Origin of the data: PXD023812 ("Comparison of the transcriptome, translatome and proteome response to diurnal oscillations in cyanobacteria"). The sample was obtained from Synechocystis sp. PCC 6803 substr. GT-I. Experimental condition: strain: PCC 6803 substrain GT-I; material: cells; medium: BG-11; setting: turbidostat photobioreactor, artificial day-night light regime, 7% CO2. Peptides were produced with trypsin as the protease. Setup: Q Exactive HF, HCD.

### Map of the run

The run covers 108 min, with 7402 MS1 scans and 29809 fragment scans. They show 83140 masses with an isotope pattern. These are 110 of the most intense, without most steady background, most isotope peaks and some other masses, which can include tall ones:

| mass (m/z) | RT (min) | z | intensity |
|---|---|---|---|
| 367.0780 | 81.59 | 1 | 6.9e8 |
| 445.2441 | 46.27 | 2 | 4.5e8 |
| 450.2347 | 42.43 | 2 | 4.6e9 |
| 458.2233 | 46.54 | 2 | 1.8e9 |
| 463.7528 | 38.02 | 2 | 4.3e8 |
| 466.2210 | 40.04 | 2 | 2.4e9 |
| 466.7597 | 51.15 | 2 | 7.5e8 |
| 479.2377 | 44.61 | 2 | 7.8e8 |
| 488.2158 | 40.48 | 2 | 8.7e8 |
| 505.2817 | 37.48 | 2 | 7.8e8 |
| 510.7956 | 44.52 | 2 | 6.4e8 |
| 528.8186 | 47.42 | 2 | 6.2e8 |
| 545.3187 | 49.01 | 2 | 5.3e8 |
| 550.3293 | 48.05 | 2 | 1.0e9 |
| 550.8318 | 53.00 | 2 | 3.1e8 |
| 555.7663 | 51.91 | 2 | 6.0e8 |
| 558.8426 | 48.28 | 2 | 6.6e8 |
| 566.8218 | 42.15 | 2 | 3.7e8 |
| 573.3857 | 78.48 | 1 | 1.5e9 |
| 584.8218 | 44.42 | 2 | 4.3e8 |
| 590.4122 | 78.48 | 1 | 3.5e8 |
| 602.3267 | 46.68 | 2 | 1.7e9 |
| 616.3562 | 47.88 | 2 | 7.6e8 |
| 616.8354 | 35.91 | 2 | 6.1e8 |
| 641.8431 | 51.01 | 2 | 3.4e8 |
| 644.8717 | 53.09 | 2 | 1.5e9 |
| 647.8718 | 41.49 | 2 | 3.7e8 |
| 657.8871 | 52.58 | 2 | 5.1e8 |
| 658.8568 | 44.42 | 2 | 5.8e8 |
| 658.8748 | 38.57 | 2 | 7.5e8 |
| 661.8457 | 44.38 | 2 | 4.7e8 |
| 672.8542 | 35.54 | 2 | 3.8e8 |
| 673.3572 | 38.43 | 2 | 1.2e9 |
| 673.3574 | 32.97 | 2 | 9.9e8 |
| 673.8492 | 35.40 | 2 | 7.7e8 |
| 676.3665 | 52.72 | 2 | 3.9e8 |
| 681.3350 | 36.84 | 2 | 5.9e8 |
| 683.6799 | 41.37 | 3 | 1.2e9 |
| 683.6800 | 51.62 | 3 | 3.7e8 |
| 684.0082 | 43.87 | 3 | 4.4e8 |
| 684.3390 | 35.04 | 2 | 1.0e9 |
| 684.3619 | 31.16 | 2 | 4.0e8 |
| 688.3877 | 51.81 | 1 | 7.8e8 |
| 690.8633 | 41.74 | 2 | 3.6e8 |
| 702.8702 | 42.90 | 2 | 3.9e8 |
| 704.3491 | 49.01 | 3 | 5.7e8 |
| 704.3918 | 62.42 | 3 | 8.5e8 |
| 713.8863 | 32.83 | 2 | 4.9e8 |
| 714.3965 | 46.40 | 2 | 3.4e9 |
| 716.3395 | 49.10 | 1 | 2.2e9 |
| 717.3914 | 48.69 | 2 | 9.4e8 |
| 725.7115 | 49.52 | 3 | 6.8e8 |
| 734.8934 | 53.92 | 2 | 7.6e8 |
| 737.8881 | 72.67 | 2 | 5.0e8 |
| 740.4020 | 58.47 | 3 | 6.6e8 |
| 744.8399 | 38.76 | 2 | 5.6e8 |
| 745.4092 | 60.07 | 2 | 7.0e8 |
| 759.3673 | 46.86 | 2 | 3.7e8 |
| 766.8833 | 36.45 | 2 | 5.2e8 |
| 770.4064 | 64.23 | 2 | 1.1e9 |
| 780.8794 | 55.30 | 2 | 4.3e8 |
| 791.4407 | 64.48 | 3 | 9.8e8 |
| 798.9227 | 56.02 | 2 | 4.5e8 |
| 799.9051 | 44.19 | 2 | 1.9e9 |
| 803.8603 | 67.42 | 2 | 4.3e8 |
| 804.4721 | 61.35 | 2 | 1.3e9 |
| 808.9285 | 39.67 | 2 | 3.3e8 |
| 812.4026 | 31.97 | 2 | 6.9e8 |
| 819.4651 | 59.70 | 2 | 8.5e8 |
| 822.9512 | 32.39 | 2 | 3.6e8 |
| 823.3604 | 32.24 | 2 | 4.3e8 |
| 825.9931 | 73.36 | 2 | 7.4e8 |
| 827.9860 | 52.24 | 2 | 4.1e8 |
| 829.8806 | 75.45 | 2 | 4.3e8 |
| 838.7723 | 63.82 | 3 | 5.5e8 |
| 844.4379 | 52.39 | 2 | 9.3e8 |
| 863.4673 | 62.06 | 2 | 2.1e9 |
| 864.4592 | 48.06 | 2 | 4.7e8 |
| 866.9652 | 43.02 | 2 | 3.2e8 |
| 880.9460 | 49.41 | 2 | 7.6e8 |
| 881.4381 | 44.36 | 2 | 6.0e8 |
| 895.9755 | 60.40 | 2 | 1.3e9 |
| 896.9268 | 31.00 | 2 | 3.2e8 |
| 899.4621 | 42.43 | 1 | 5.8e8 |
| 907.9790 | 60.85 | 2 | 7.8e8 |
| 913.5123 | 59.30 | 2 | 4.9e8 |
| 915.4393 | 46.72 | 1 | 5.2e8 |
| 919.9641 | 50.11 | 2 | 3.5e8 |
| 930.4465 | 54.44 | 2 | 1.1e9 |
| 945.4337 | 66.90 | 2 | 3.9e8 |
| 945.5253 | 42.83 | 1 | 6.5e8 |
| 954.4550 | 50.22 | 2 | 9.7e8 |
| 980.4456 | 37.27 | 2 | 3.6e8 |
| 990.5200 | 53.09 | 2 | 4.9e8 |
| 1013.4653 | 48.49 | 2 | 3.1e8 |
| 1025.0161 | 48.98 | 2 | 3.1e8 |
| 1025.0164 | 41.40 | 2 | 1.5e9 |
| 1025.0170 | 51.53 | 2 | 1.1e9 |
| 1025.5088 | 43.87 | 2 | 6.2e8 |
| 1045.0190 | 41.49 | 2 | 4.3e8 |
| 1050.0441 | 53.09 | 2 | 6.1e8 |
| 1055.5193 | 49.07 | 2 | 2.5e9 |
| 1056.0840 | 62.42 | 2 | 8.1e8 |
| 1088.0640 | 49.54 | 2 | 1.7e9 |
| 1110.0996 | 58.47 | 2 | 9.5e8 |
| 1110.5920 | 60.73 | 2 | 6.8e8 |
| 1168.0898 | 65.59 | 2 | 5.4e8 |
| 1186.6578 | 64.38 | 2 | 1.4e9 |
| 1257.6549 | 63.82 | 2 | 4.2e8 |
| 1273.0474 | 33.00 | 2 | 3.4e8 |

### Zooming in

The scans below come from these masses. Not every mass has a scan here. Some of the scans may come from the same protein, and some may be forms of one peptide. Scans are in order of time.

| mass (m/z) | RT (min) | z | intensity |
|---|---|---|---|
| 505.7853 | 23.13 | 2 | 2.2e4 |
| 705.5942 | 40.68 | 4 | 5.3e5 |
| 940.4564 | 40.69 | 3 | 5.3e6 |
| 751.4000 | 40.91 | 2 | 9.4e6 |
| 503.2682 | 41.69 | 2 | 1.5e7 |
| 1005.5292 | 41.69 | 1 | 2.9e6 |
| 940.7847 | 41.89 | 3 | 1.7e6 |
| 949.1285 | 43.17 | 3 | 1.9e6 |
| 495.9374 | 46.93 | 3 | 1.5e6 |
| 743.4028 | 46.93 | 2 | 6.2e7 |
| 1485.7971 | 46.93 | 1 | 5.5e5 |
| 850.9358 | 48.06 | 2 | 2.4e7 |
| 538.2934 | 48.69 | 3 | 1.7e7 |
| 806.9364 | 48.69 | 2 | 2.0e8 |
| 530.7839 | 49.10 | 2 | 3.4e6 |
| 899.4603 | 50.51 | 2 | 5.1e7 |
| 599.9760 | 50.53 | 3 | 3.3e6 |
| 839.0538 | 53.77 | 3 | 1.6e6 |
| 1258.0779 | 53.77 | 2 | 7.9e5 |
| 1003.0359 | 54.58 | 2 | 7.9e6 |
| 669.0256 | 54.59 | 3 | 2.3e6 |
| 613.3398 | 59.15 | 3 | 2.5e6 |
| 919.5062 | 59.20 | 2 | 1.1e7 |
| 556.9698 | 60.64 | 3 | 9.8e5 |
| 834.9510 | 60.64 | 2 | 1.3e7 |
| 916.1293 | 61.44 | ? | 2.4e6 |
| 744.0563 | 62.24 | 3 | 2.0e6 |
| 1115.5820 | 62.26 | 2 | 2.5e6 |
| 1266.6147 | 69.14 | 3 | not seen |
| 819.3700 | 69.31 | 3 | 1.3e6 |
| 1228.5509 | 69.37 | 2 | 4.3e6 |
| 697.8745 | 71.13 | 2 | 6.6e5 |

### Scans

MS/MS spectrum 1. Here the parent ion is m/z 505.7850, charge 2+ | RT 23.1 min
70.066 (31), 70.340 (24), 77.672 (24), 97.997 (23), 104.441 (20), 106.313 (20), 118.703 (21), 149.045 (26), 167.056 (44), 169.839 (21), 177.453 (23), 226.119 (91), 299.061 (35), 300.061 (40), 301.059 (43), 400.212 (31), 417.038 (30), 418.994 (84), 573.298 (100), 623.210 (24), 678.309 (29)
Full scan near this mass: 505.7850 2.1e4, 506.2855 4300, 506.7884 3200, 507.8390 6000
Match: VIPQPAETR
How sure: low, 60%
Peak labels:
573.298	y5
70.066	imm P

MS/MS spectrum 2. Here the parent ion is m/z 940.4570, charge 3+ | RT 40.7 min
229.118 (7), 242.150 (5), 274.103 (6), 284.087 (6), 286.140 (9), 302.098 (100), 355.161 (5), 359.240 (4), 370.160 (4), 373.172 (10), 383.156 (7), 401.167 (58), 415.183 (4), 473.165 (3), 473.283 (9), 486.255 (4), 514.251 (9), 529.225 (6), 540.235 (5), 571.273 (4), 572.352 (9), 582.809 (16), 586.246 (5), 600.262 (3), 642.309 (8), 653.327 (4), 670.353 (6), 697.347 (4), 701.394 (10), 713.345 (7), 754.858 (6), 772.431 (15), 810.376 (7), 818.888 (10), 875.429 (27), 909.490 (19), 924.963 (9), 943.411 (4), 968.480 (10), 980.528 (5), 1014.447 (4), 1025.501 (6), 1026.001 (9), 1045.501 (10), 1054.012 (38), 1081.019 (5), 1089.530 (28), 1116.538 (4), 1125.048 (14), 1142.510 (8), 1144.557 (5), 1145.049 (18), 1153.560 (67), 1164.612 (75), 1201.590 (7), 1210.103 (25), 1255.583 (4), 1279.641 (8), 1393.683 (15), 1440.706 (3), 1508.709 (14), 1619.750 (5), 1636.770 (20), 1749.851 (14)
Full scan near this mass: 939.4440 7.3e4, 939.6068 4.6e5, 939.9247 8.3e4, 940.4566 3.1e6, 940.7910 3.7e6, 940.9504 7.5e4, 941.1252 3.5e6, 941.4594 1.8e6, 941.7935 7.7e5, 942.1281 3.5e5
Match: DGEVIGAAGNSVIQDNDPSAHAEVNAIR
How sure: high, 99%
Peak labels:
359.240	y3
473.283	y4
572.352	y5
701.394	y6
772.431	y7
909.490	y8
980.528	y9
1164.612	y11
582.809	y11++
1279.641	y12
1393.683	y13
697.347	y13++
1508.709	y14
754.858	y14++
1636.770	y15
818.888	y15++
1749.851	y16
875.429	y16++
924.963	y17++
968.480	y18++
1025.501	y19++
1054.012	y20++
1089.530	y21++
1125.048	y22++
1153.560	y23++
1210.103	y24++
302.098	b3
401.167	b4
514.251	b5
571.273	b6
642.309	b7
713.345	b8
1619.750	y15-NH3
810.376	y15-NH3++
1045.501	y20-NH3++
1081.019	y21-NH3++
1116.538	y22-NH3++
1144.557	y23-H2O++
1145.049	y23-NH3++
1201.590	y24-NH3++
284.087	b3-H2O
383.156	b4-H2O
274.103	a3
373.172	a4
486.255	a5
229.118	int(EV)
242.150	int(IQ)
286.140	int(GEV)
473.165	int(QDND)
1026.001	y19++ isotope

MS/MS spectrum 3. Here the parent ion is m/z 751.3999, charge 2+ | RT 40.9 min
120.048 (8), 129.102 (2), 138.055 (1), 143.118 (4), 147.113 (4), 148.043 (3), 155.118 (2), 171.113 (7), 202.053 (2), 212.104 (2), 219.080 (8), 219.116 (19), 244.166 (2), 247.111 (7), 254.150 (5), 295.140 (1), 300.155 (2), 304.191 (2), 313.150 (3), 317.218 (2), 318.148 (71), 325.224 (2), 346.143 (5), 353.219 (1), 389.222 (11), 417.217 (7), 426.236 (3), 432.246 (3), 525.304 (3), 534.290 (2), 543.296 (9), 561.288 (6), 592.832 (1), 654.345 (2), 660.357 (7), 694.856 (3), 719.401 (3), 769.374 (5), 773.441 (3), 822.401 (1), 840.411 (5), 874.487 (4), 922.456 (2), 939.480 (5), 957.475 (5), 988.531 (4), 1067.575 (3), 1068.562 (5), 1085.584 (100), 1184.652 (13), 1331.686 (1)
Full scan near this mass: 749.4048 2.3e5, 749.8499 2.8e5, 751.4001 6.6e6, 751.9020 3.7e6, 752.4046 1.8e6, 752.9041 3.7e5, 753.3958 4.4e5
Match: VAM(+15.99)VPNTIVEDAVK
How sure: high, 99%
Peak labels:
147.113	y1
317.218	y3
432.246	y4
561.288	y5
660.357	y6
773.441	y7
874.487	y8
988.531	y9
1085.584	y10
543.296	y10++
1184.652	y11
592.832	y11++
1331.686	y12
171.113	b2
318.148	b3
417.217	b4
129.102	y1-H2O
1067.575	y10-H2O
1068.562	y10-NH3
534.290	y10-H2O++
254.150	b3-CH4SO
353.219	b4-CH4SO
143.118	a2
389.222	a4
719.401	p-CH4SO++
212.104	int(PN)
219.080	int(AM(+15.99))
219.116	int(M(+15.99)V-CO)
247.111	int(M(+15.99)V)
295.140	int(PNT-H2O)
313.150	int(PNT)
426.236	int(PNTI)
525.304	int(PNTIV)
654.345	int(PNTIVE)

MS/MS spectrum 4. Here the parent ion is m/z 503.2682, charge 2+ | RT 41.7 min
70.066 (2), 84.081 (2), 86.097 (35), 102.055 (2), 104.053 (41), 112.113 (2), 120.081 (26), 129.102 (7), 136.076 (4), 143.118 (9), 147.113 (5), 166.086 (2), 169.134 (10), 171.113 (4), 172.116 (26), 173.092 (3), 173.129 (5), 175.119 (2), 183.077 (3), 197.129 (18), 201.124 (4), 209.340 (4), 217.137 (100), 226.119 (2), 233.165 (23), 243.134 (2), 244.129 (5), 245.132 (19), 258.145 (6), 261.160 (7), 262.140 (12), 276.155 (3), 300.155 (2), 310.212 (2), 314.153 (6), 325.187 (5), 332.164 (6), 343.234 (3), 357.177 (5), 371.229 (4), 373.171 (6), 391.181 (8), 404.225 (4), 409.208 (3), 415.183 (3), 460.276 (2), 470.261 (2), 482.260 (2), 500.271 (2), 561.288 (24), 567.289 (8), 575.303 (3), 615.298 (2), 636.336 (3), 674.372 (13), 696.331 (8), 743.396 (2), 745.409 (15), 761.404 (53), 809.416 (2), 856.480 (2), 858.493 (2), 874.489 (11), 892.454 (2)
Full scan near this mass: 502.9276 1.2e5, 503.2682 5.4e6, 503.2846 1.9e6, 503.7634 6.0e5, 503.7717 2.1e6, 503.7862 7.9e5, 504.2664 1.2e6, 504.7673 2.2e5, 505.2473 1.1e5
Match: MLSLGLEDK
How sure: high, 99%
Peak labels:
147.113	y1
262.140	y2
391.181	y3
561.288	y5
674.372	y6
761.404	y7
874.489	y8
245.132	b2
332.164	b3
129.102	y1-H2O
244.129	y2-H2O
373.171	y3-H2O
743.396	y7-H2O
856.480	y8-H2O
314.153	b3-H2O
217.137	a2
143.118	int(LG-CO)
171.113	int(LG)
173.129	int(LS-CO)
201.124	int(LS)
243.134	int(LE)
258.145	int(SLG)
300.155	int(GLE)
371.229	int(LSLG)
415.183	int(GLED)
84.081	imm K-NH3
86.097	imm L/I
102.055	imm E
104.053	imm M
Apparently also in the isolation window: FLAVDAIEK, 2+, precursor 503.28. Ions: b2 261.160, y2 276.155, y4 460.276, y5 575.303, y7 745.409, y8 858.493

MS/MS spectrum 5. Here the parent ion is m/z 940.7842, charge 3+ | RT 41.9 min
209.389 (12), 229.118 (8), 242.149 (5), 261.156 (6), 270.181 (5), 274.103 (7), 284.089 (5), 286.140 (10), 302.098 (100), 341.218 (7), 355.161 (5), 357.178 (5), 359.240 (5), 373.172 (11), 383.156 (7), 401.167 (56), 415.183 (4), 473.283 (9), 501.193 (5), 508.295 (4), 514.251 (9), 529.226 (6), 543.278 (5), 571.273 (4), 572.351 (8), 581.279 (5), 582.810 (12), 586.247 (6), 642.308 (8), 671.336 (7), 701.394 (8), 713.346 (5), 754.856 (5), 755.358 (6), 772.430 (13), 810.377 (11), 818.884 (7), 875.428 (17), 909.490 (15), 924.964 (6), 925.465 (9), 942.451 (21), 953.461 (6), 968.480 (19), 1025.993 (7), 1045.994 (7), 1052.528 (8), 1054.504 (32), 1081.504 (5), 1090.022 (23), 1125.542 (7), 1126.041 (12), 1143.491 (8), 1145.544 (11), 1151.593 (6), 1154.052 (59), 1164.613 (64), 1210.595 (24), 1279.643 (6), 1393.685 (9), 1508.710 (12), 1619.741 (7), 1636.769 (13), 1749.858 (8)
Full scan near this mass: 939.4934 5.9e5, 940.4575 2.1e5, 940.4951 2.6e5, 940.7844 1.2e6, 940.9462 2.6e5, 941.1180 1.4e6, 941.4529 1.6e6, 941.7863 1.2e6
Against scan 2, this peptide measures about 0.98 Da heavier. The peaks in common include that scan's y14, y14++, y15, y15++, y16, y16++, y17++ and y18++. Moved by the same mass, divided by the ion's charge: that scan's y19++ to 1025.993, y20++ to 1054.504, y21++ to 1090.022, y22++ to 1125.542, y23++ to 1154.052.
Match: DGEVIGAAGN(+0.98)SVIQDNDPSAHAEVNAIR
How sure: high, 99%
Peak labels:
359.240	y3
473.283	y4
572.351	y5
701.394	y6
772.430	y7
909.490	y8
1164.613	y11
582.810	y11++
1279.643	y12
1393.685	y13
1508.710	y14
754.856	y14++
1636.769	y15
818.884	y15++
1749.858	y16
875.428	y16++
924.964	y17++
968.480	y18++
1025.993	y19++
1054.504	y20++
1090.022	y21++
1125.542	y22++
1154.052	y23++
1210.595	y24++
302.098	b3
401.167	b4
514.251	b5
571.273	b6
642.308	b7
713.346	b8
1619.741	y15-NH3
810.377	y15-NH3++
1045.994	y20-NH3++
1081.504	y21-NH3++
1145.544	y23-NH3++
284.089	b3-H2O
383.156	b4-H2O
274.103	a3
373.172	a4
543.278	a6
229.118	int(EV)
242.149	int(IQ)
270.181	int(VIG)
286.140	int(GEV)
341.218	int(VIQ)
357.178	int(IQD)
755.358	y14++ isotope
925.465	y17++ isotope
1126.041	y22++ isotope

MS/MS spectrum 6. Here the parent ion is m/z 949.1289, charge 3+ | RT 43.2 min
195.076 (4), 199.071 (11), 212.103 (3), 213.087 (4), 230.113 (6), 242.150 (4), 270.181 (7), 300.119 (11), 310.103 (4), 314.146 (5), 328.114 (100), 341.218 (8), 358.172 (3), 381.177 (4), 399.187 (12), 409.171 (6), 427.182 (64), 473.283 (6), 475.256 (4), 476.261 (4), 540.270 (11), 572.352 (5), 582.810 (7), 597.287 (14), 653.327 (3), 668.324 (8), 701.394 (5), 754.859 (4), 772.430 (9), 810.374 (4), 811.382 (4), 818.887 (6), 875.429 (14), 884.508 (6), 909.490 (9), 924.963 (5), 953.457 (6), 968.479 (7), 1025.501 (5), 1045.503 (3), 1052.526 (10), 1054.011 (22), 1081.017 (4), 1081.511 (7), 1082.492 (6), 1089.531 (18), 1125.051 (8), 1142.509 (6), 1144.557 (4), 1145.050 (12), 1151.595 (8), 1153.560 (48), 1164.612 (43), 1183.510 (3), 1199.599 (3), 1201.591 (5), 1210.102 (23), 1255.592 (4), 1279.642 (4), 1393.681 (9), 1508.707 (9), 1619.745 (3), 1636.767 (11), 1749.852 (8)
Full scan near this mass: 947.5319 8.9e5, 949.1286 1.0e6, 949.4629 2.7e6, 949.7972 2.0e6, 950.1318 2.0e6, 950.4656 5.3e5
Compared with scan 2, the neutral mass is about 26.02 Da heavier. Shared peaks include that scan's y17++, y18++, y19++, y20++, y21++, y22++, y23++ and y24++. Shifted by that mass: that scan's b3 to 328.114, b4 to 427.182, b5 to 540.270, b6 to 597.287, b7 to 668.324.
Match: (+26.02)-DGEVIGAAGNSVIQDNDPSAHAEVNAIR
How sure: fairly high, 85%
Peak labels:
473.283	y4
572.352	y5
701.394	y6
772.430	y7
909.490	y8
1164.612	y11
582.810	y11++
1279.642	y12
1393.681	y13
1508.707	y14
754.859	y14++
1636.767	y15
818.887	y15++
1749.852	y16
875.429	y16++
924.963	y17++
968.479	y18++
1025.501	y19++
1054.011	y20++
1089.531	y21++
1125.051	y22++
1153.560	y23++
1210.102	y24++
199.071	b2
328.114	b3
427.182	b4
540.270	b5
597.287	b6
668.324	b7
1619.745	y15-NH3
810.374	y15-NH3++
1045.503	y20-NH3++
1081.017	y21-NH3++
1144.557	y23-H2O++
1145.050	y23-NH3++
1201.591	y24-NH3++
310.103	b3-H2O
409.171	b4-H2O
300.119	a3
399.187	a4
213.087	int(DP)
242.150	int(IQ)
270.181	int(VIG)
314.146	int(AAGN)
341.218	int(VIQ)
358.172	int(GNSV)
1081.511	y21-NH3++ isotope

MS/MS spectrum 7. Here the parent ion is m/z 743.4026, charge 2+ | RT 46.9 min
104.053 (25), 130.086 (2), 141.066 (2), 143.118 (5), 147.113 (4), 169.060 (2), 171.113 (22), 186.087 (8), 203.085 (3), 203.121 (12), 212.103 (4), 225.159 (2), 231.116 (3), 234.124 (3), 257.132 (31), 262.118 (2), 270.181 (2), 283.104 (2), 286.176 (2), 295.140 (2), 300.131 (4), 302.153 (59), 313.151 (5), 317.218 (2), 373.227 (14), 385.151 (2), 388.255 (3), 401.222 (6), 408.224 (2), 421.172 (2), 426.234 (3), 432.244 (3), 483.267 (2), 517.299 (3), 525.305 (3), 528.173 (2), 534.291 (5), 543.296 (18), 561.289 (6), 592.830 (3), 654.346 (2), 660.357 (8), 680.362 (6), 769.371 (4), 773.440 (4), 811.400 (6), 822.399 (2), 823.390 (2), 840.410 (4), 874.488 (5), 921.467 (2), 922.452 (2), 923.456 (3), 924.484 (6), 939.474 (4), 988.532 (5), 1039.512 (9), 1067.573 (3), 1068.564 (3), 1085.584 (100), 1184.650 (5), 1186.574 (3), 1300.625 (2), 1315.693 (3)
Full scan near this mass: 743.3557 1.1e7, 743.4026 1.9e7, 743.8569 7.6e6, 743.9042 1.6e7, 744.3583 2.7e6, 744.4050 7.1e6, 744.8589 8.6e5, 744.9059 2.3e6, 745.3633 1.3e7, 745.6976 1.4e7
Relative to scan 3, this peptide measures about 15.99 Da lighter. Shared peaks include scan 3's y6, y7, y8, y9, y10, y10++, y11 and y11++. Shifted by that mass: scan 3's b3 to 302.153, b4 to 401.222, y12 to 1315.693.
Match: VAMVPNTIVEDAVK
How sure: high, 99%
Peak labels:
147.113	y1
317.218	y3
432.244	y4
561.289	y5
660.357	y6
773.440	y7
874.488	y8
988.532	y9
1085.584	y10
543.296	y10++
1184.650	y11
592.830	y11++
1315.693	y12
171.113	b2
302.153	b3
401.222	b4
130.086	y1-NH3
1067.573	y10-H2O
1068.564	y10-NH3
534.291	y10-H2O++
143.118	a2
373.227	a4
203.085	int(AM)
203.121	int(MV-CO)
212.103	int(PN)
231.116	int(MV)
295.140	int(PNT-H2O)
313.151	int(PNT)
426.234	int(PNTI)
525.305	int(PNTIV)
654.346	int(PNTIVE)
104.053	imm M
Apparently also in the isolation window: ANNFDLMYEQIK, 2+, precursor 743.36. Ions: b2 186.087, b3 300.131, y3 388.255, y4 517.299, y5 680.362, y6 811.400, y7 924.484, y8 1039.512, y9 1186.574, y10 1300.625

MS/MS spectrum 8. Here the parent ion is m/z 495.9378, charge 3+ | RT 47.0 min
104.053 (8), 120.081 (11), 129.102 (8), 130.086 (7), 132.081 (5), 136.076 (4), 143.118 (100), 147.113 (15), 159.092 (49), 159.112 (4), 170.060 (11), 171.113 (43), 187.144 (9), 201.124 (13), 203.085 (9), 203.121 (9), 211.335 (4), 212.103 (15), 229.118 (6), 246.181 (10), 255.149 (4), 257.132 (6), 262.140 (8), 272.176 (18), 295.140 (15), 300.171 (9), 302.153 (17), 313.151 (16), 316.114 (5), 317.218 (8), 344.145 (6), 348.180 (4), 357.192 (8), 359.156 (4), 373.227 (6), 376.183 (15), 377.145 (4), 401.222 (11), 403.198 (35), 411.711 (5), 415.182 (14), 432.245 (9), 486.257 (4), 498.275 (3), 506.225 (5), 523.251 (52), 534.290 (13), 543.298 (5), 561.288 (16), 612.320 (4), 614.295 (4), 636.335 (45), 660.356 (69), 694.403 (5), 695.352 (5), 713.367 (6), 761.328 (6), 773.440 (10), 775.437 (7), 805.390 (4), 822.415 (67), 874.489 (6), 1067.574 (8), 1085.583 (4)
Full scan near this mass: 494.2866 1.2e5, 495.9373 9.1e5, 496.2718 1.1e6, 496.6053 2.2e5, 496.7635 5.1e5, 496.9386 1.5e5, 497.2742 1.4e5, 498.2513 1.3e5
The same neutral mass as scan 7, in a different charge state and at about the same time. Shared peaks include scan 7's y3, y4, y5, y6, y7, y8, y10 and y10++.
Match: VAMVPNTIVEDAVK
How sure: high, 99%
Peak labels:
147.113	y1
246.181	y2
317.218	y3
159.112	y3++
432.245	y4
561.288	y5
660.356	y6
773.440	y7
874.489	y8
1085.583	y10
543.298	y10++
171.113	b2
302.153	b3
401.222	b4
498.275	b5
612.320	b6
713.367	b7
129.102	y1-H2O
130.086	y1-NH3
486.257	y9-NH3++
1067.574	y10-H2O
534.290	y10-H2O++
695.352	b7-H2O
143.118	a2
373.227	a4
201.124	int(VE-CO)
203.085	int(AM)
212.103	int(PN)
229.118	int(VE)
295.140	int(PNT-H2O)
313.151	int(PNT)
316.114	int(EDA)
344.145	int(VED)
415.182	int(VEDA)
104.053	imm M
Apparently also in the isolation window: AVWLFNDK, 2+, precursor 496.76. Ions: y2 262.140, b3 357.192, y3 376.183, y4 523.251, y5 636.335, y6 822.415

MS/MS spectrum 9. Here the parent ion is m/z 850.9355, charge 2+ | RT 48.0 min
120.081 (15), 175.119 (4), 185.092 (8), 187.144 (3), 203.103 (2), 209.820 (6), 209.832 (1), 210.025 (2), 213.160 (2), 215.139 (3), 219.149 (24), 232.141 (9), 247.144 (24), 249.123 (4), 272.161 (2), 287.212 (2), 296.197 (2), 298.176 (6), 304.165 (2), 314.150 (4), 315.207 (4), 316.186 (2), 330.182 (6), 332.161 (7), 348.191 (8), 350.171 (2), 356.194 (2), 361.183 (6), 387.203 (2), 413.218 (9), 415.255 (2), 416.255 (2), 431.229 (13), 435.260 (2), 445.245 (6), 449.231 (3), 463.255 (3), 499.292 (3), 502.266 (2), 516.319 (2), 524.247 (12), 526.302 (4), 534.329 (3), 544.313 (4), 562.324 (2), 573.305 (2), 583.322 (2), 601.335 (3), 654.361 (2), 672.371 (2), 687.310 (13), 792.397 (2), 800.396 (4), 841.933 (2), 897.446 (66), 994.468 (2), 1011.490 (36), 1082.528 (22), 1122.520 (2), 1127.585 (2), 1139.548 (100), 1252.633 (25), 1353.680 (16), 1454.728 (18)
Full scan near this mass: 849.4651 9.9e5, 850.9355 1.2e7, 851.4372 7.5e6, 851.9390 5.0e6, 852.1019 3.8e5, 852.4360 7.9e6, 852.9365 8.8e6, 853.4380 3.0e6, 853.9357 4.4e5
Match: VFTTLGANPIYYEGR
How sure: high, 99%
Peak labels:
175.119	y1
232.141	y2
361.183	y3
524.247	y4
687.310	y5
800.396	y6
897.446	y7
1011.490	y8
1082.528	y9
1139.548	y10
1252.633	y11
1353.680	y12
1454.728	y13
247.144	b2
348.191	b3
562.324	b5
994.468	y8-NH3
1122.520	y10-NH3
792.397	y14-H2O++
330.182	b3-H2O
431.229	b4-H2O
544.313	b5-H2O
601.335	b6-H2O
672.371	b7-H2O
219.149	a2
534.329	a5
841.933	p-H2O++
185.092	int(TT-H2O)
187.144	int(TL-CO)
203.103	int(TT)
215.139	int(TL)
249.123	int(FT)
272.161	int(TLG)
298.176	int(TTL-H2O)
316.186	int(TTL)
332.161	int(FTT-H2O)
350.171	int(FTT)
356.194	int(LGAN)
463.255	int(FTTL)
120.081	imm F

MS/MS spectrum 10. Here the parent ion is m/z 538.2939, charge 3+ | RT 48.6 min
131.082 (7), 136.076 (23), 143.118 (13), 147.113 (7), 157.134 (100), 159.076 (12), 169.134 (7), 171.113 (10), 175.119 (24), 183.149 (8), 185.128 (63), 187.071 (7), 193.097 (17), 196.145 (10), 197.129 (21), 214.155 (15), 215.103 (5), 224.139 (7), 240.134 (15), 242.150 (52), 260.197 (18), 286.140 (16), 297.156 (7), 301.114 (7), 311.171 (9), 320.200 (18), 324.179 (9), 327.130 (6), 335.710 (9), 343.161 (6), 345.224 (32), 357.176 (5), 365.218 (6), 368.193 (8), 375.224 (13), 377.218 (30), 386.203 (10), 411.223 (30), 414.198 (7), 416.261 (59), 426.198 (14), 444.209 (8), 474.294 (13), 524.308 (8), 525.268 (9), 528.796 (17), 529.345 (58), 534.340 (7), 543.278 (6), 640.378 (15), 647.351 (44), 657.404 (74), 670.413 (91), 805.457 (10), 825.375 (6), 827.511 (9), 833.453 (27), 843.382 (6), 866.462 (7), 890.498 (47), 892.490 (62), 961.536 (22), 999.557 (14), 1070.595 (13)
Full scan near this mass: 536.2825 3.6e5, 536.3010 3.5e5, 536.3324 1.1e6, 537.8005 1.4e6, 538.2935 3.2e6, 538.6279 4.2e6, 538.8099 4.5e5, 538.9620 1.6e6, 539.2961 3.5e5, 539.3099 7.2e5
Match: GTVDAVAGDGIQLAGLR
How sure: high, 99%
Peak labels:
175.119	y1
345.224	y3
416.261	y4
529.345	y5
657.404	y6
827.511	y8
999.557	y10
1070.595	y11
159.076	b2
444.209	b5
543.278	b6
843.382	b10
640.378	y6-NH3
240.134	b3-H2O
426.198	b5-H2O
525.268	b6-H2O
825.375	b10-H2O
131.082	a2
242.150	int(AVA)
286.140	int(VDA)
301.114	int(AGDG)
343.161	int(VAGD)
357.176	int(DAVA)
414.198	int(DGIQ)

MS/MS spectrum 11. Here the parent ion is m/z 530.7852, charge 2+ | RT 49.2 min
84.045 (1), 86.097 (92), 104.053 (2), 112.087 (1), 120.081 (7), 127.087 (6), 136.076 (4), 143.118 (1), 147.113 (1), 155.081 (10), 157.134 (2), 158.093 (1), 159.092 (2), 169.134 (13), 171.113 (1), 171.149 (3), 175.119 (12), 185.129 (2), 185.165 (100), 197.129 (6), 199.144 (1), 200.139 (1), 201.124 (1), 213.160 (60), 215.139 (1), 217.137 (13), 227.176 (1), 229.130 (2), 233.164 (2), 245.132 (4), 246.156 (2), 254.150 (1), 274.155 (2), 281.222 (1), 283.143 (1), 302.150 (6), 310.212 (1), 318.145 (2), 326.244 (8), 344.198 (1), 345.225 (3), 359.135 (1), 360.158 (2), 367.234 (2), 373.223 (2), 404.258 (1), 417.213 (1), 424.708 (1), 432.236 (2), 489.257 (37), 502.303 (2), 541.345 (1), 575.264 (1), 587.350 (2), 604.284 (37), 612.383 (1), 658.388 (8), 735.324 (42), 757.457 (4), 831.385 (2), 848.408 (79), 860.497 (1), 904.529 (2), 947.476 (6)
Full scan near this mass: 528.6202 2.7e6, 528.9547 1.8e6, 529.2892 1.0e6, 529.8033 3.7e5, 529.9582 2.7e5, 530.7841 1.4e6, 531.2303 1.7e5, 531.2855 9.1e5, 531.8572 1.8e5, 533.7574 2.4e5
Match: LVLMDGWAR
How sure: high, 99%
Peak labels:
175.119	y1
246.156	y2
432.236	y3
489.257	y4
245.132	y4++
604.284	y5
735.324	y6
848.408	y7
424.708	y7++
947.476	y8
213.160	b2
326.244	b3
158.093	y1-NH3
229.130	y2-NH3
831.385	y7-NH3
185.165	a2
344.198	int(VLM)
359.135	int(DGW)
360.158	int(LMD)
86.097	imm L/I
104.053	imm M
112.087	imm R-NH3
159.092	imm W

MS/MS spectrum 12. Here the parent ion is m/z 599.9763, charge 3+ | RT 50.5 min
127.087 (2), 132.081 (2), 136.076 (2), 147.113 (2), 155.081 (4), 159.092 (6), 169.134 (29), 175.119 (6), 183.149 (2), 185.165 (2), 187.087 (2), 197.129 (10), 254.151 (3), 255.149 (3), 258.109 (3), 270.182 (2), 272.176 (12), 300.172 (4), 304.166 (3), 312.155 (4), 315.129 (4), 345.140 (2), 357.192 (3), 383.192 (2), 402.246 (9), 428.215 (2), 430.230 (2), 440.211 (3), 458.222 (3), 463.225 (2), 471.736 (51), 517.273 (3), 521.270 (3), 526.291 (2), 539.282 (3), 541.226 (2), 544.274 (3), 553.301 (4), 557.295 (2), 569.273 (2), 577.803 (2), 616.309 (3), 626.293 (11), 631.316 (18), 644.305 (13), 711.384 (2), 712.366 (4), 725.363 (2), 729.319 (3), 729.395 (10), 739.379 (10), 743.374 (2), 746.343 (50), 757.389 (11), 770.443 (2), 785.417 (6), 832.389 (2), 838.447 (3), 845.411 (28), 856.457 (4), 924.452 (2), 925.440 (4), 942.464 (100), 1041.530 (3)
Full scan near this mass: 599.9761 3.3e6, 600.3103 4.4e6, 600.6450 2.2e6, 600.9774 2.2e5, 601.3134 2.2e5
Match: WIGTEGIVPVDNDNLR
How sure: high, 99%
Peak labels:
175.119	y1
402.246	y3
517.273	y4
631.316	y5
746.343	y6
845.411	y7
942.464	y8
471.736	y8++
1041.530	y9
521.270	y9++
300.172	b2
357.192	b3
644.305	b6
757.389	b7
856.457	b8
729.319	y6-NH3
924.452	y8-H2O
925.440	y8-NH3
463.225	y8-NH3++
712.366	y13-H2O++
569.273	b5-H2O
626.293	b6-H2O
739.379	b7-H2O
838.447	b8-H2O
272.176	a2
616.309	a6
729.395	a7
169.134	int(VP-CO)
197.129	int(VP)
270.182	int(GIV)
312.155	int(PVD)
345.140	int(GTEG)
541.226	int(PVDND)
159.092	imm W

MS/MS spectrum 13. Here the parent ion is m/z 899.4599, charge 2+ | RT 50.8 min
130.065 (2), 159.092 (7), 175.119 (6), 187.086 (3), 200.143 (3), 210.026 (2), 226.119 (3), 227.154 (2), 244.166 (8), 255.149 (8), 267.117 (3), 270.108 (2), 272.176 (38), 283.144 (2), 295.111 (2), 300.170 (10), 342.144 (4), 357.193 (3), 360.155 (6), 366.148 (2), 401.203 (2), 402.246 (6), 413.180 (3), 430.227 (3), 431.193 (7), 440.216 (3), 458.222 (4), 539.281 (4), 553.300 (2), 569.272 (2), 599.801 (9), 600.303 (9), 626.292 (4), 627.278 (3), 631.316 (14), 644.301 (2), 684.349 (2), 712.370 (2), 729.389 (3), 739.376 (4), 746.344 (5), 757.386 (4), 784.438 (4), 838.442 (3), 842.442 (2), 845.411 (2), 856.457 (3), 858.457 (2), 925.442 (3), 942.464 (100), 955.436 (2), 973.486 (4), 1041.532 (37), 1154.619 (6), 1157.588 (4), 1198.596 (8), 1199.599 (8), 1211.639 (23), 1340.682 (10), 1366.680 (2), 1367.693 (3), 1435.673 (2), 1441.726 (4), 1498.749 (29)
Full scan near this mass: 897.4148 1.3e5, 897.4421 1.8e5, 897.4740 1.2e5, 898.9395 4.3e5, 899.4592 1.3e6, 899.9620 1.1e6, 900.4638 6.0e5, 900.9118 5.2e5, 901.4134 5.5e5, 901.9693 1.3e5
The same neutral mass as scan 12, at another charge and at about the same time. Recurring here: that scan's b8, y1, y3, y5, y6, y7, y8 and y9.
Match: WIGTEGIVPVDNDNLR
How sure: high, 99%
Peak labels:
175.119	y1
402.246	y3
631.316	y5
746.344	y6
845.411	y7
942.464	y8
1041.532	y9
1154.619	y10
1211.639	y11
1340.682	y12
1441.726	y13
1498.749	y14
300.170	b2
357.193	b3
644.301	b6
757.386	b7
856.457	b8
925.442	y8-NH3
712.370	y13-H2O++
569.272	b5-H2O
626.292	b6-H2O
739.376	b7-H2O
838.442	b8-H2O
272.176	a2
729.389	a7
401.203	int(IGTE)
159.092	imm W

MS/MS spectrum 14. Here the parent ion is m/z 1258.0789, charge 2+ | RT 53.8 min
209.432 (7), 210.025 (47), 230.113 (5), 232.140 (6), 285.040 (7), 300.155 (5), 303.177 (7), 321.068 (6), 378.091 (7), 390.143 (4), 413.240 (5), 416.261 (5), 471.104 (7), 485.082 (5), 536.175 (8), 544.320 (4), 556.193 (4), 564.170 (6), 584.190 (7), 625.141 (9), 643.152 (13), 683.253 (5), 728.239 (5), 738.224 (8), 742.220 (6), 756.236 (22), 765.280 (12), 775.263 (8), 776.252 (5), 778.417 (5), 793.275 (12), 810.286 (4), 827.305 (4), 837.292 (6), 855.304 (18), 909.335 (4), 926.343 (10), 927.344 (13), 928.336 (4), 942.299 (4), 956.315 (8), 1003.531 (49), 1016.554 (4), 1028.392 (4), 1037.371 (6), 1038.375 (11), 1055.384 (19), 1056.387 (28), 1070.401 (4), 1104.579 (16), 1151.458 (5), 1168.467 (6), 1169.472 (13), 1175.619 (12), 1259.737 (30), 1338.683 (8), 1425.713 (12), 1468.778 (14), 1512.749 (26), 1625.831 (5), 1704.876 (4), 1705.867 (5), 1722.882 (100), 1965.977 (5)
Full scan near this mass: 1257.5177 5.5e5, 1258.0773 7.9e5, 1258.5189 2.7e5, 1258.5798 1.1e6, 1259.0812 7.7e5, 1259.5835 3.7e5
Match: TQC(+57.02)C(+57.02)GWPISSYATPQSFQLAGR
How sure: high, 99%
Peak labels:
232.140	y2
303.177	y3
416.261	y4
544.320	y5
778.417	y7
1003.531	y9
1104.579	y10
1175.619	y11
1338.683	y12
1425.713	y13
1512.749	y14
1625.831	y15
1722.882	y16
1965.977	y18
230.113	b2
390.143	b3
793.275	b6
1704.876	y16-H2O
1705.867	y16-NH3
775.263	b6-H2O
776.252	b6-NH3
765.280	a6
321.068	int(C(+57.02)C(+57.02))
378.091	int(C(+57.02)C(+57.02)G)
564.170	int(C(+57.02)C(+57.02)GW)

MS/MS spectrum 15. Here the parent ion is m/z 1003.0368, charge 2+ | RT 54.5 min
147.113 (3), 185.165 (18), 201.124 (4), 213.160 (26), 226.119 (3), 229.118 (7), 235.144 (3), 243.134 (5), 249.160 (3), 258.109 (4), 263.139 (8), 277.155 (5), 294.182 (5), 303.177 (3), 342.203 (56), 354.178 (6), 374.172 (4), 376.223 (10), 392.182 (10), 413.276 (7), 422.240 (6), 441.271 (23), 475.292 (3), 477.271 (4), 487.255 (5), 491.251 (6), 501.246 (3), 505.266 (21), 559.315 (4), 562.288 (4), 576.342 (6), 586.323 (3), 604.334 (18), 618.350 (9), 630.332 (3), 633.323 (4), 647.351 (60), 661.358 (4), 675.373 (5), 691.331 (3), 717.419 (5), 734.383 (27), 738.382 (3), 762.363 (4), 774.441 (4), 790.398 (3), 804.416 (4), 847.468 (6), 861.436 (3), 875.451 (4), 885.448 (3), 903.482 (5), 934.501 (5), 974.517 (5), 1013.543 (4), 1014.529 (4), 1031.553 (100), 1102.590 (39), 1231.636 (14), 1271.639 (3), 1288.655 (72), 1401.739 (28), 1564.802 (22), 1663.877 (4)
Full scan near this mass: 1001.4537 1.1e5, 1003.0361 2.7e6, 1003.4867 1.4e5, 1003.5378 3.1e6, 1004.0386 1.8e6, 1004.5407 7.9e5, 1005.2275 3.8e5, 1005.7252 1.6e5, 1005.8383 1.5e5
Match: VIEVYLGEAPSLSPQQFK
How sure: high, 99%
Peak labels:
147.113	y1
294.182	y2
422.240	y3
647.351	y5
734.383	y6
847.468	y7
934.501	y8
1031.553	y9
1102.590	y10
1231.636	y11
1288.655	y12
1401.739	y13
1564.802	y14
1663.877	y15
213.160	b2
342.203	b3
441.271	b4
604.334	b5
717.419	b6
774.441	b7
903.482	b8
974.517	b9
277.155	y2-NH3
1013.543	y9-H2O
1014.529	y9-NH3
1271.639	y12-NH3
586.323	b5-H2O
185.165	a2
413.276	a4
576.342	a5
201.124	int(SL)
226.119	int(PQ)
229.118	int(EV)
235.144	int(VY-CO)
243.134	int(IE)
258.109	int(GEA)
263.139	int(VY)
354.178	int(PQQ)
374.172	int(EVY-H2O)
376.223	int(VYL)
392.182	int(EVY)
501.246	int(PQQF)
505.266	int(IEVY)

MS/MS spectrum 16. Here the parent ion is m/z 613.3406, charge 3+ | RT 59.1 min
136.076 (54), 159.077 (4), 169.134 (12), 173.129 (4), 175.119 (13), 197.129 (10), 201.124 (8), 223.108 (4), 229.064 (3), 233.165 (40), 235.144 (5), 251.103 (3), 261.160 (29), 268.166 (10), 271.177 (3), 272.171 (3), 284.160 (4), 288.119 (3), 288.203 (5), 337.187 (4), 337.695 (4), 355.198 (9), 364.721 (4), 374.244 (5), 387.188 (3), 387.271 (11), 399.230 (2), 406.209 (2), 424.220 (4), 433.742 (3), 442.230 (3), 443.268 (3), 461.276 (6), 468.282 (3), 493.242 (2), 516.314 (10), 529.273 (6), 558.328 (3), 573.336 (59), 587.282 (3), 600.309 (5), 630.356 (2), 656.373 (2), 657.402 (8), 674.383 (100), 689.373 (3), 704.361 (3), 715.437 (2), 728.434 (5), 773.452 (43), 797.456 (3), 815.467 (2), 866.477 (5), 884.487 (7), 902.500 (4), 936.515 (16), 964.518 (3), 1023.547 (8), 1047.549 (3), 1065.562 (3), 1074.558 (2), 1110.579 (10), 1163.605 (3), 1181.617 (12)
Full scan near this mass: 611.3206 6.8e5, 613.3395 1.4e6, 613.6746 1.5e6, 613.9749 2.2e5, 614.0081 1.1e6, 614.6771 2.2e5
Match: FLLSPVASSYVTGEVLR
How sure: high, 99%
Peak labels:
175.119	y1
288.203	y2
387.271	y3
516.314	y4
573.336	y5
674.383	y6
337.695	y6++
773.452	y7
936.515	y8
1023.547	y9
1110.579	y10
1181.617	y11
689.373	y13++
261.160	b2
374.244	b3
461.276	b4
558.328	b5
657.402	b6
728.434	b7
815.467	b8
902.500	b9
1065.562	b10
271.177	y2-NH3
656.373	y6-H2O
1163.605	y11-H2O
443.268	b4-H2O
797.456	b8-H2O
884.487	b9-H2O
1047.549	b10-H2O
233.165	a2
159.077	int(AS)
169.134	int(PV-CO)
173.129	int(LS-CO)
197.129	int(PV)
201.124	int(LS)
223.108	int(SY-CO)
251.103	int(SY)
268.166	int(PVA)
284.160	int(SPV)
288.119	int(TGE)
355.198	int(SPVA)
387.188	int(VTGE)
442.230	int(PVASS)
136.076	imm Y

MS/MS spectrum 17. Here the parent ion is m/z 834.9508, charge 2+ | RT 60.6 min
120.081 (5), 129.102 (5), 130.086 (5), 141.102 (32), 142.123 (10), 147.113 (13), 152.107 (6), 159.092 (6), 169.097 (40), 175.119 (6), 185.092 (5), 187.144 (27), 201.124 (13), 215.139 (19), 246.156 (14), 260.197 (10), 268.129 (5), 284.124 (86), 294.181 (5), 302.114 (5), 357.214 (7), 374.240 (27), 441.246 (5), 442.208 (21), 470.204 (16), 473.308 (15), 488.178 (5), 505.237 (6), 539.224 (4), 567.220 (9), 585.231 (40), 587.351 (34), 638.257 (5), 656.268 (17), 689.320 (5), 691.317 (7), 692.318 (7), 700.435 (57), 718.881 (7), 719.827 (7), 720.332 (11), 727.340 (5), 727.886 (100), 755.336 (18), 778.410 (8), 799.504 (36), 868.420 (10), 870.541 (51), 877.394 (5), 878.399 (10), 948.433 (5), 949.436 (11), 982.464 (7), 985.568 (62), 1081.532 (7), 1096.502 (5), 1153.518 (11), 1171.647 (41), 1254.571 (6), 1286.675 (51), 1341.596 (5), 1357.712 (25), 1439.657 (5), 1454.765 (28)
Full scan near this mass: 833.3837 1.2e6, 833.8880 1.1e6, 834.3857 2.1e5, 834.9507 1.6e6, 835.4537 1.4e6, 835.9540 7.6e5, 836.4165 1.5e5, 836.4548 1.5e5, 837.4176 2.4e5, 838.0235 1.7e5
Match: LTPADWDAVLNVNLK
How sure: high, 99%
Peak labels:
147.113	y1
260.197	y2
374.240	y3
473.308	y4
587.351	y5
700.435	y6
799.504	y7
870.541	y8
985.568	y9
1171.647	y10
1286.675	y11
1357.712	y12
1454.765	y13
727.886	y13++
778.410	y14++
215.139	b2
129.102	y1-H2O
130.086	y1-NH3
357.214	y3-NH3
718.881	y13-H2O++
294.181	b3-H2O
187.144	a2
141.102	int(PA-CO)
169.097	int(PA)
284.124	int(PAD)
302.114	int(DW)
441.246	int(LNVN)
470.204	int(PADW)
488.178	int(ADWD)
585.231	int(PADWD)
656.268	int(PADWDA)
159.092	imm W

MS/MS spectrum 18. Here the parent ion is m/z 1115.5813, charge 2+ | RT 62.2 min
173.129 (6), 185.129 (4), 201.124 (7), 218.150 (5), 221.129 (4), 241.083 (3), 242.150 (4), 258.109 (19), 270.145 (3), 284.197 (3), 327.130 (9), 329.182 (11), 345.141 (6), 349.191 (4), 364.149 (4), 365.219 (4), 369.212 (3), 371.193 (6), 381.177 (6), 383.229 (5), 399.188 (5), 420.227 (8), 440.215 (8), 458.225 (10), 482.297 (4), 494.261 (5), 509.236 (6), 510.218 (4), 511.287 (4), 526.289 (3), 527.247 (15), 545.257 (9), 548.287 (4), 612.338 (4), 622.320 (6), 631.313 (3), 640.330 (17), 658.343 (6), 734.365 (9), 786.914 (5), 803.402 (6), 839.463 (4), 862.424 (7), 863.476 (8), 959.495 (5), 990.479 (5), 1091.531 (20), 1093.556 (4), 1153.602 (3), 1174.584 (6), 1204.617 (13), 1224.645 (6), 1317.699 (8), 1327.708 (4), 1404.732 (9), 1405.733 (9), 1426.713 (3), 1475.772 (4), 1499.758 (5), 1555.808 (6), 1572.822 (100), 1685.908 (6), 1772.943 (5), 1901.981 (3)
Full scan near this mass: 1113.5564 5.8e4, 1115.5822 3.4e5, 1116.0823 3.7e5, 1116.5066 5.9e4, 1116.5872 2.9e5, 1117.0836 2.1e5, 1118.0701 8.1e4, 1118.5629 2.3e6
Match: SLQESLPASLITQQWQAMAK
How sure: high, 99%
Peak labels:
218.150	y2
349.191	y3
420.227	y4
548.287	y5
734.365	y6
862.424	y7
990.479	y8
1091.531	y9
1204.617	y10
1317.699	y11
1404.732	y12
1475.772	y13
1572.822	y14
786.914	y14++
1685.908	y15
1772.943	y16
1901.981	y17
201.124	b2
329.182	b3
458.225	b4
545.257	b5
658.343	b6
1555.808	y14-NH3
440.215	b4-H2O
527.247	b5-H2O
640.330	b6-H2O
173.129	a2
242.150	int(LQ)
258.109	int(QE)
327.130	int(QES-H2O)
345.141	int(QES)
369.212	int(SLPA)
371.193	int(LQE)
482.297	int(PASLI)
1405.733	y12 isotope

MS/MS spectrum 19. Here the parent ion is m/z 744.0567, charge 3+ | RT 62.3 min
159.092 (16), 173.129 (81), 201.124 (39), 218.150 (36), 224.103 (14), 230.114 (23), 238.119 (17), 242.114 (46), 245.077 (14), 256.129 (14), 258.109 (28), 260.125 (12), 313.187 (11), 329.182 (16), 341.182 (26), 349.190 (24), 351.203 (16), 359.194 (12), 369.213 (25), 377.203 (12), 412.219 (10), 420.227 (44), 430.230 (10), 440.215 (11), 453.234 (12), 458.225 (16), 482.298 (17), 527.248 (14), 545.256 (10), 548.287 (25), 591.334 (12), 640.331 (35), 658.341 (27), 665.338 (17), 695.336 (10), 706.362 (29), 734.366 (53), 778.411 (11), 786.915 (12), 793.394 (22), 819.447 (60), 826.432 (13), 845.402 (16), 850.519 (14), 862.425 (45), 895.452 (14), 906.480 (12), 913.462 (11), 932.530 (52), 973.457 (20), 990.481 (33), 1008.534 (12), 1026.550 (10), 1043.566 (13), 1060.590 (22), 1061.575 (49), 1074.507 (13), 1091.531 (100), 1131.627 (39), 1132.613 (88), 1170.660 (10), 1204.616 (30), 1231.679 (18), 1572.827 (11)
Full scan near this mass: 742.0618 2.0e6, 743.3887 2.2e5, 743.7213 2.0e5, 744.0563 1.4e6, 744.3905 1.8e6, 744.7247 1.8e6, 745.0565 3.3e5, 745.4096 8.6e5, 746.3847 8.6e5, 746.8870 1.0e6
The same neutral mass as scan 18, in a different charge state and at about the same time. Shared peaks include scan 18's y5, y6, y7, y8, y9, y10, y14 and y14++.
Match: SLQESLPASLITQQWQAMAK
How sure: high, 99%
Peak labels:
218.150	y2
349.190	y3
420.227	y4
548.287	y5
734.366	y6
862.425	y7
990.481	y8
1091.531	y9
1204.616	y10
1572.827	y14
786.915	y14++
201.124	b2
329.182	b3
458.225	b4
545.256	b5
658.341	b6
826.432	b8
913.462	b9
1026.550	b10
845.402	y7-NH3
973.457	y8-NH3
1074.507	y9-NH3
440.215	b4-H2O
527.248	b5-H2O
640.331	b6-H2O
895.452	b9-H2O
1008.534	b10-H2O
173.129	a2
430.230	a4
230.114	int(TQ)
238.119	int(PAS-H2O)
256.129	int(PAS)
258.109	int(QE)
369.213	int(SLPA)
482.298	int(PASLI)
159.092	imm W

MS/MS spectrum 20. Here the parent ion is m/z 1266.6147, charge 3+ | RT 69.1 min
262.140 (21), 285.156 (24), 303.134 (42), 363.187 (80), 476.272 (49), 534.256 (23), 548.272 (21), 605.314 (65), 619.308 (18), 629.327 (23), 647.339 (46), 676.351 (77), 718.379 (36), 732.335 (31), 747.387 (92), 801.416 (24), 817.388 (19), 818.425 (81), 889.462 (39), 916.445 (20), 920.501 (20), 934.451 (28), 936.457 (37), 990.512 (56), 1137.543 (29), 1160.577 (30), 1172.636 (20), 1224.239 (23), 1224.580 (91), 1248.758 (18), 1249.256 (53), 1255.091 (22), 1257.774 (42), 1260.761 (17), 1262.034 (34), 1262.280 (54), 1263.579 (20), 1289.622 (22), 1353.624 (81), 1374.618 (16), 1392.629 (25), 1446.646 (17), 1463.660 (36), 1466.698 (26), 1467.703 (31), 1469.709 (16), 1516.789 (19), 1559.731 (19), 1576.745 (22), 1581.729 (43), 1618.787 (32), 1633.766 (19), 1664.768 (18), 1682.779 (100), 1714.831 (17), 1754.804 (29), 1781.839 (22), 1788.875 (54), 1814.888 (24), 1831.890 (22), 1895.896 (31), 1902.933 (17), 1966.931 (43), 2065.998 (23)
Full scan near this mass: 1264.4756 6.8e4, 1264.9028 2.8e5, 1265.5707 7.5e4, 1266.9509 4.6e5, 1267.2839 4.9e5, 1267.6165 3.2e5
Match: VAFTDLATDGGNTEALGVVANVTDLESM(+15.99)TAAAAEITDK
How sure: high, 99%
Peak labels:
262.140	y2
363.187	y3
476.272	y4
605.314	y5
676.351	y6
747.387	y7
818.425	y8
889.462	y9
990.512	y10
1137.543	y11
1224.580	y12
1353.624	y13
1466.698	y14
1581.729	y15
1682.779	y16
1781.839	y17
1895.896	y18
1966.931	y19
2065.998	y20
534.256	b5
647.339	b6
718.379	b7
934.451	b9
1263.579	b13
1392.629	b14
1463.660	b15
1576.745	b16
1633.766	b17
1831.890	b19
1902.933	b20
1160.577	y12-CH4SO
1289.622	y13-CH4SO
1618.787	y16-CH4SO
1664.768	y16-H2O
629.327	b6-H2O
801.416	b8-H2O
916.445	b9-H2O
1374.618	b14-H2O
1446.646	b15-NH3
1559.731	b16-NH3
1714.831	b18-H2O
1814.888	b19-NH3
285.156	int(VAN)
1467.703	y14 isotope

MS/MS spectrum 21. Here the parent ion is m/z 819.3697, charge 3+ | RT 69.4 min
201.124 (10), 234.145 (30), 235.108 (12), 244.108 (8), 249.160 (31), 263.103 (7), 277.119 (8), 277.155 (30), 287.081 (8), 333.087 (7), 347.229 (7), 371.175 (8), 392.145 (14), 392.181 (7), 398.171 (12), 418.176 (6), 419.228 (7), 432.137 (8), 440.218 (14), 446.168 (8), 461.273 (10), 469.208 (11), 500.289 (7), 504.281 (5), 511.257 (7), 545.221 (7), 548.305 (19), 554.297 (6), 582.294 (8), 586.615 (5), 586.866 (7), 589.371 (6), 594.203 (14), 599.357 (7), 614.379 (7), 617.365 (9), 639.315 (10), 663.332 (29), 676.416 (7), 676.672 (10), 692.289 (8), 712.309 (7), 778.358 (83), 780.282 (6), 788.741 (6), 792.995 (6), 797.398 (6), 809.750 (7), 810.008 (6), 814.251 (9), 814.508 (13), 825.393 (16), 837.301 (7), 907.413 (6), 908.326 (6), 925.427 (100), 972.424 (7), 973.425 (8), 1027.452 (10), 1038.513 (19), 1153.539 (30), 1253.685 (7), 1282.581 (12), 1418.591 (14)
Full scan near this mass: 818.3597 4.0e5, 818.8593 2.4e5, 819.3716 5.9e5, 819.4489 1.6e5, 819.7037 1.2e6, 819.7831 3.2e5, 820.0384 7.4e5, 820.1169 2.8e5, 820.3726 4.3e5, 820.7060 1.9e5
Match: IYYAAGWSDFEDLFDDSNISK
How sure: high, 99%
Peak labels:
234.145	y2
347.229	y3
461.273	y4
548.305	y5
663.332	y6
778.358	y7
925.427	y8
1038.513	y9
1153.539	y10
1282.581	y11
973.425	y17++
277.155	b2
440.218	b3
511.257	b4
582.294	b5
639.315	b6
825.393	b7
1027.452	b9
1418.591	b12
907.413	y8-H2O
249.160	a2
554.297	a5
797.398	a7
201.124	int(IS)
235.108	int(YA)
244.108	int(GW)
263.103	int(DF)
277.119	int(FE)
392.145	int(DFE)
398.171	int(YYA)
432.137	int(DDSN)
446.168	int(GWSD)
469.208	int(YYAA)

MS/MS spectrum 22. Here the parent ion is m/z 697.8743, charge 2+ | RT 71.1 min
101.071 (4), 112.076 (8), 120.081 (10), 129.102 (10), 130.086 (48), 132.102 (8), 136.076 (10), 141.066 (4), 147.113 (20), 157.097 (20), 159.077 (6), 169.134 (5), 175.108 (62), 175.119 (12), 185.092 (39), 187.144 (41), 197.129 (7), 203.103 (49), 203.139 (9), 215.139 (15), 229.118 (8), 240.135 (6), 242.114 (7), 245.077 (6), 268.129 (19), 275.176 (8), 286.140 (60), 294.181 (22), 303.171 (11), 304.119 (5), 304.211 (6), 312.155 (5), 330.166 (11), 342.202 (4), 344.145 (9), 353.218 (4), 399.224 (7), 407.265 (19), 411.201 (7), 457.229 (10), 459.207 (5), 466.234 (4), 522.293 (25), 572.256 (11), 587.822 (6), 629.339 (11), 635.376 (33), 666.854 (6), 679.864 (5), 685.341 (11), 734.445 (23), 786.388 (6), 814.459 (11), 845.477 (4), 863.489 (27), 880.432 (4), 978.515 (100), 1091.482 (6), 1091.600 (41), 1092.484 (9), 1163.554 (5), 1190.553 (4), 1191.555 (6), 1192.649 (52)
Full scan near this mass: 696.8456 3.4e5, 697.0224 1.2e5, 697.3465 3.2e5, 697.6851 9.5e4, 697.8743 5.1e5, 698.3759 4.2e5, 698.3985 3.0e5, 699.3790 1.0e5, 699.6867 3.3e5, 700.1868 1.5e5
Match: TTTLDEVLDLFK
How sure: high, 99%
Peak labels:
147.113	y1
294.181	y2
407.265	y3
522.293	y4
635.376	y5
734.445	y6
863.489	y7
978.515	y8
1091.600	y9
1192.649	y10
203.103	b2
129.102	y1-H2O
130.086	y1-NH3
845.477	y7-H2O
587.822	y10-H2O++
185.092	b2-H2O
286.140	b3-H2O
399.224	b4-H2O
175.108	a2
187.144	int(TL-CO)
197.129	int(TL-H2O)
215.139	int(TL)
229.118	int(LD)
245.077	int(DE)
312.155	int(TLD-H2O)
330.166	int(TLD)
342.202	int(EVL)
344.145	int(DEV)
457.229	int(LDEV)
459.207	int(TLDE)
120.081	imm F

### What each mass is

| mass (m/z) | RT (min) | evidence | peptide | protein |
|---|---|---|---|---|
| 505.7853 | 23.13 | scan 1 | VIPQPAETR (uncertain) | Sll1762 protein (P73643), if the peptide is right |
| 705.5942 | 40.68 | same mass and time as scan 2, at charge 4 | DGEVIGAAGNSVIQDNDPSAHAEVNAIR | Sll0051 protein (Q55162) |
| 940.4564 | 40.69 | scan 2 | DGEVIGAAGNSVIQDNDPSAHAEVNAIR | Sll0051 protein (Q55162) |
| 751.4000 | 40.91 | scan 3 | VAM(+15.99)VPNTIVEDAVK | Sll1762 protein (P73643) |
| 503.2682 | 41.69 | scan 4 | MLSLGLEDK | phaB |
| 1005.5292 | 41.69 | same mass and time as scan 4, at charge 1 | MLSLGLEDK | phaB |
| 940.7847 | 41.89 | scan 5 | DGEVIGAAGN(+0.98)SVIQDNDPSAHAEVNAIR | Sll0051 protein (Q55162) |
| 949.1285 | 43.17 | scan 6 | (+26.02)-DGEVIGAAGNSVIQDNDPSAHAEVNAIR | Sll0051 protein (Q55162) |
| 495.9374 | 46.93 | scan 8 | VAMVPNTIVEDAVK | Sll1762 protein (P73643) |
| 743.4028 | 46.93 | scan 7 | VAMVPNTIVEDAVK | Sll1762 protein (P73643) |
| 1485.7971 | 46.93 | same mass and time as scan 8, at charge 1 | VAMVPNTIVEDAVK | Sll1762 protein (P73643) |
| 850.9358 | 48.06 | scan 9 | VFTTLGANPIYYEGR | hdrB |
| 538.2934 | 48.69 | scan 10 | GTVDAVAGDGIQLAGLR | Sll1762 protein (P73643) |
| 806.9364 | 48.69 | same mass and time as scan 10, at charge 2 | GTVDAVAGDGIQLAGLR | Sll1762 protein (P73643) |
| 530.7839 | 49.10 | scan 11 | LVLMDGWAR | Slr1932 protein (P74484) |
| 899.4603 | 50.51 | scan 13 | WIGTEGIVPVDNDNLR | Sll1762 protein (P73643) |
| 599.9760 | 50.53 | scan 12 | WIGTEGIVPVDNDNLR | Sll1762 protein (P73643) |
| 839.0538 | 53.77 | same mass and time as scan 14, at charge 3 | TQC(+57.02)C(+57.02)GWPISSYATPQSFQLAGR | hdrB |
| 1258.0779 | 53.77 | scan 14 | TQC(+57.02)C(+57.02)GWPISSYATPQSFQLAGR | hdrB |
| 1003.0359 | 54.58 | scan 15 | VIEVYLGEAPSLSPQQFK | livG |
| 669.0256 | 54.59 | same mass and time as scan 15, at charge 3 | VIEVYLGEAPSLSPQQFK | livG |
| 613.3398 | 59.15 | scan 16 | FLLSPVASSYVTGEVLR | phaB |
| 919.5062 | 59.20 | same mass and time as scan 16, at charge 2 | FLLSPVASSYVTGEVLR | phaB |
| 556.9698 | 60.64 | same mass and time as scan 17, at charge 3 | LTPADWDAVLNVNLK | phaB |
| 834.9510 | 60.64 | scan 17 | LTPADWDAVLNVNLK | phaB |
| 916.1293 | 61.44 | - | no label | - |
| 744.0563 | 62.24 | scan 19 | SLQESLPASLITQQWQAMAK | Slr1932 protein (P74484) |
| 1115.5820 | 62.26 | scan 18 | SLQESLPASLITQQWQAMAK | Slr1932 protein (P74484) |
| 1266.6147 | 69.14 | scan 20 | VAFTDLATDGGNTEALGVVANVTDLESM(+15.99)TAAAAEITDK | phaB |
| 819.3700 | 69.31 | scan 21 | IYYAAGWSDFEDLFDDSNISK | Sll0051 protein (Q55162) |
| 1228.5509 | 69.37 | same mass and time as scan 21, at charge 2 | IYYAAGWSDFEDLFDDSNISK | Sll0051 protein (Q55162) |
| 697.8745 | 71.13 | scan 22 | TTTLDEVLDLFK | Slr1818 protein (P73706) |

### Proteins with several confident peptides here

- Scans 2, 5, 6 and 21: 2 peptides of Sll0051 protein (sll0051, Q55162). These scans cover residues 37-64 and 102-122 of its 159 residues.
- Scans 3, 7, 8, 10, 12 and 13: 3 peptides of Sll1762 protein (sll1762, P73643). These scans cover residues 233-246, 270-286 and 347-362 of its 382 residues. Scan 1 may belong here too.
- Scans 4, 16, 17 and 20: 4 peptides of Acetoacetyl-CoA reductase (phaB, P73826). These scans cover residues 1-9, 35-72, 94-108 and 217-233 of its 240 residues.
- Scans 9 and 14: 2 peptides of Heterodisulfide reductase subunit B (hdrB, Q55771). These scans cover residues 185-221 of its 301 residues.
- Scans 11, 18 and 19: 2 peptides of Slr1932 protein (slr1932, P74484). These scans cover residues 84-92 and 141-160 of its 231 residues.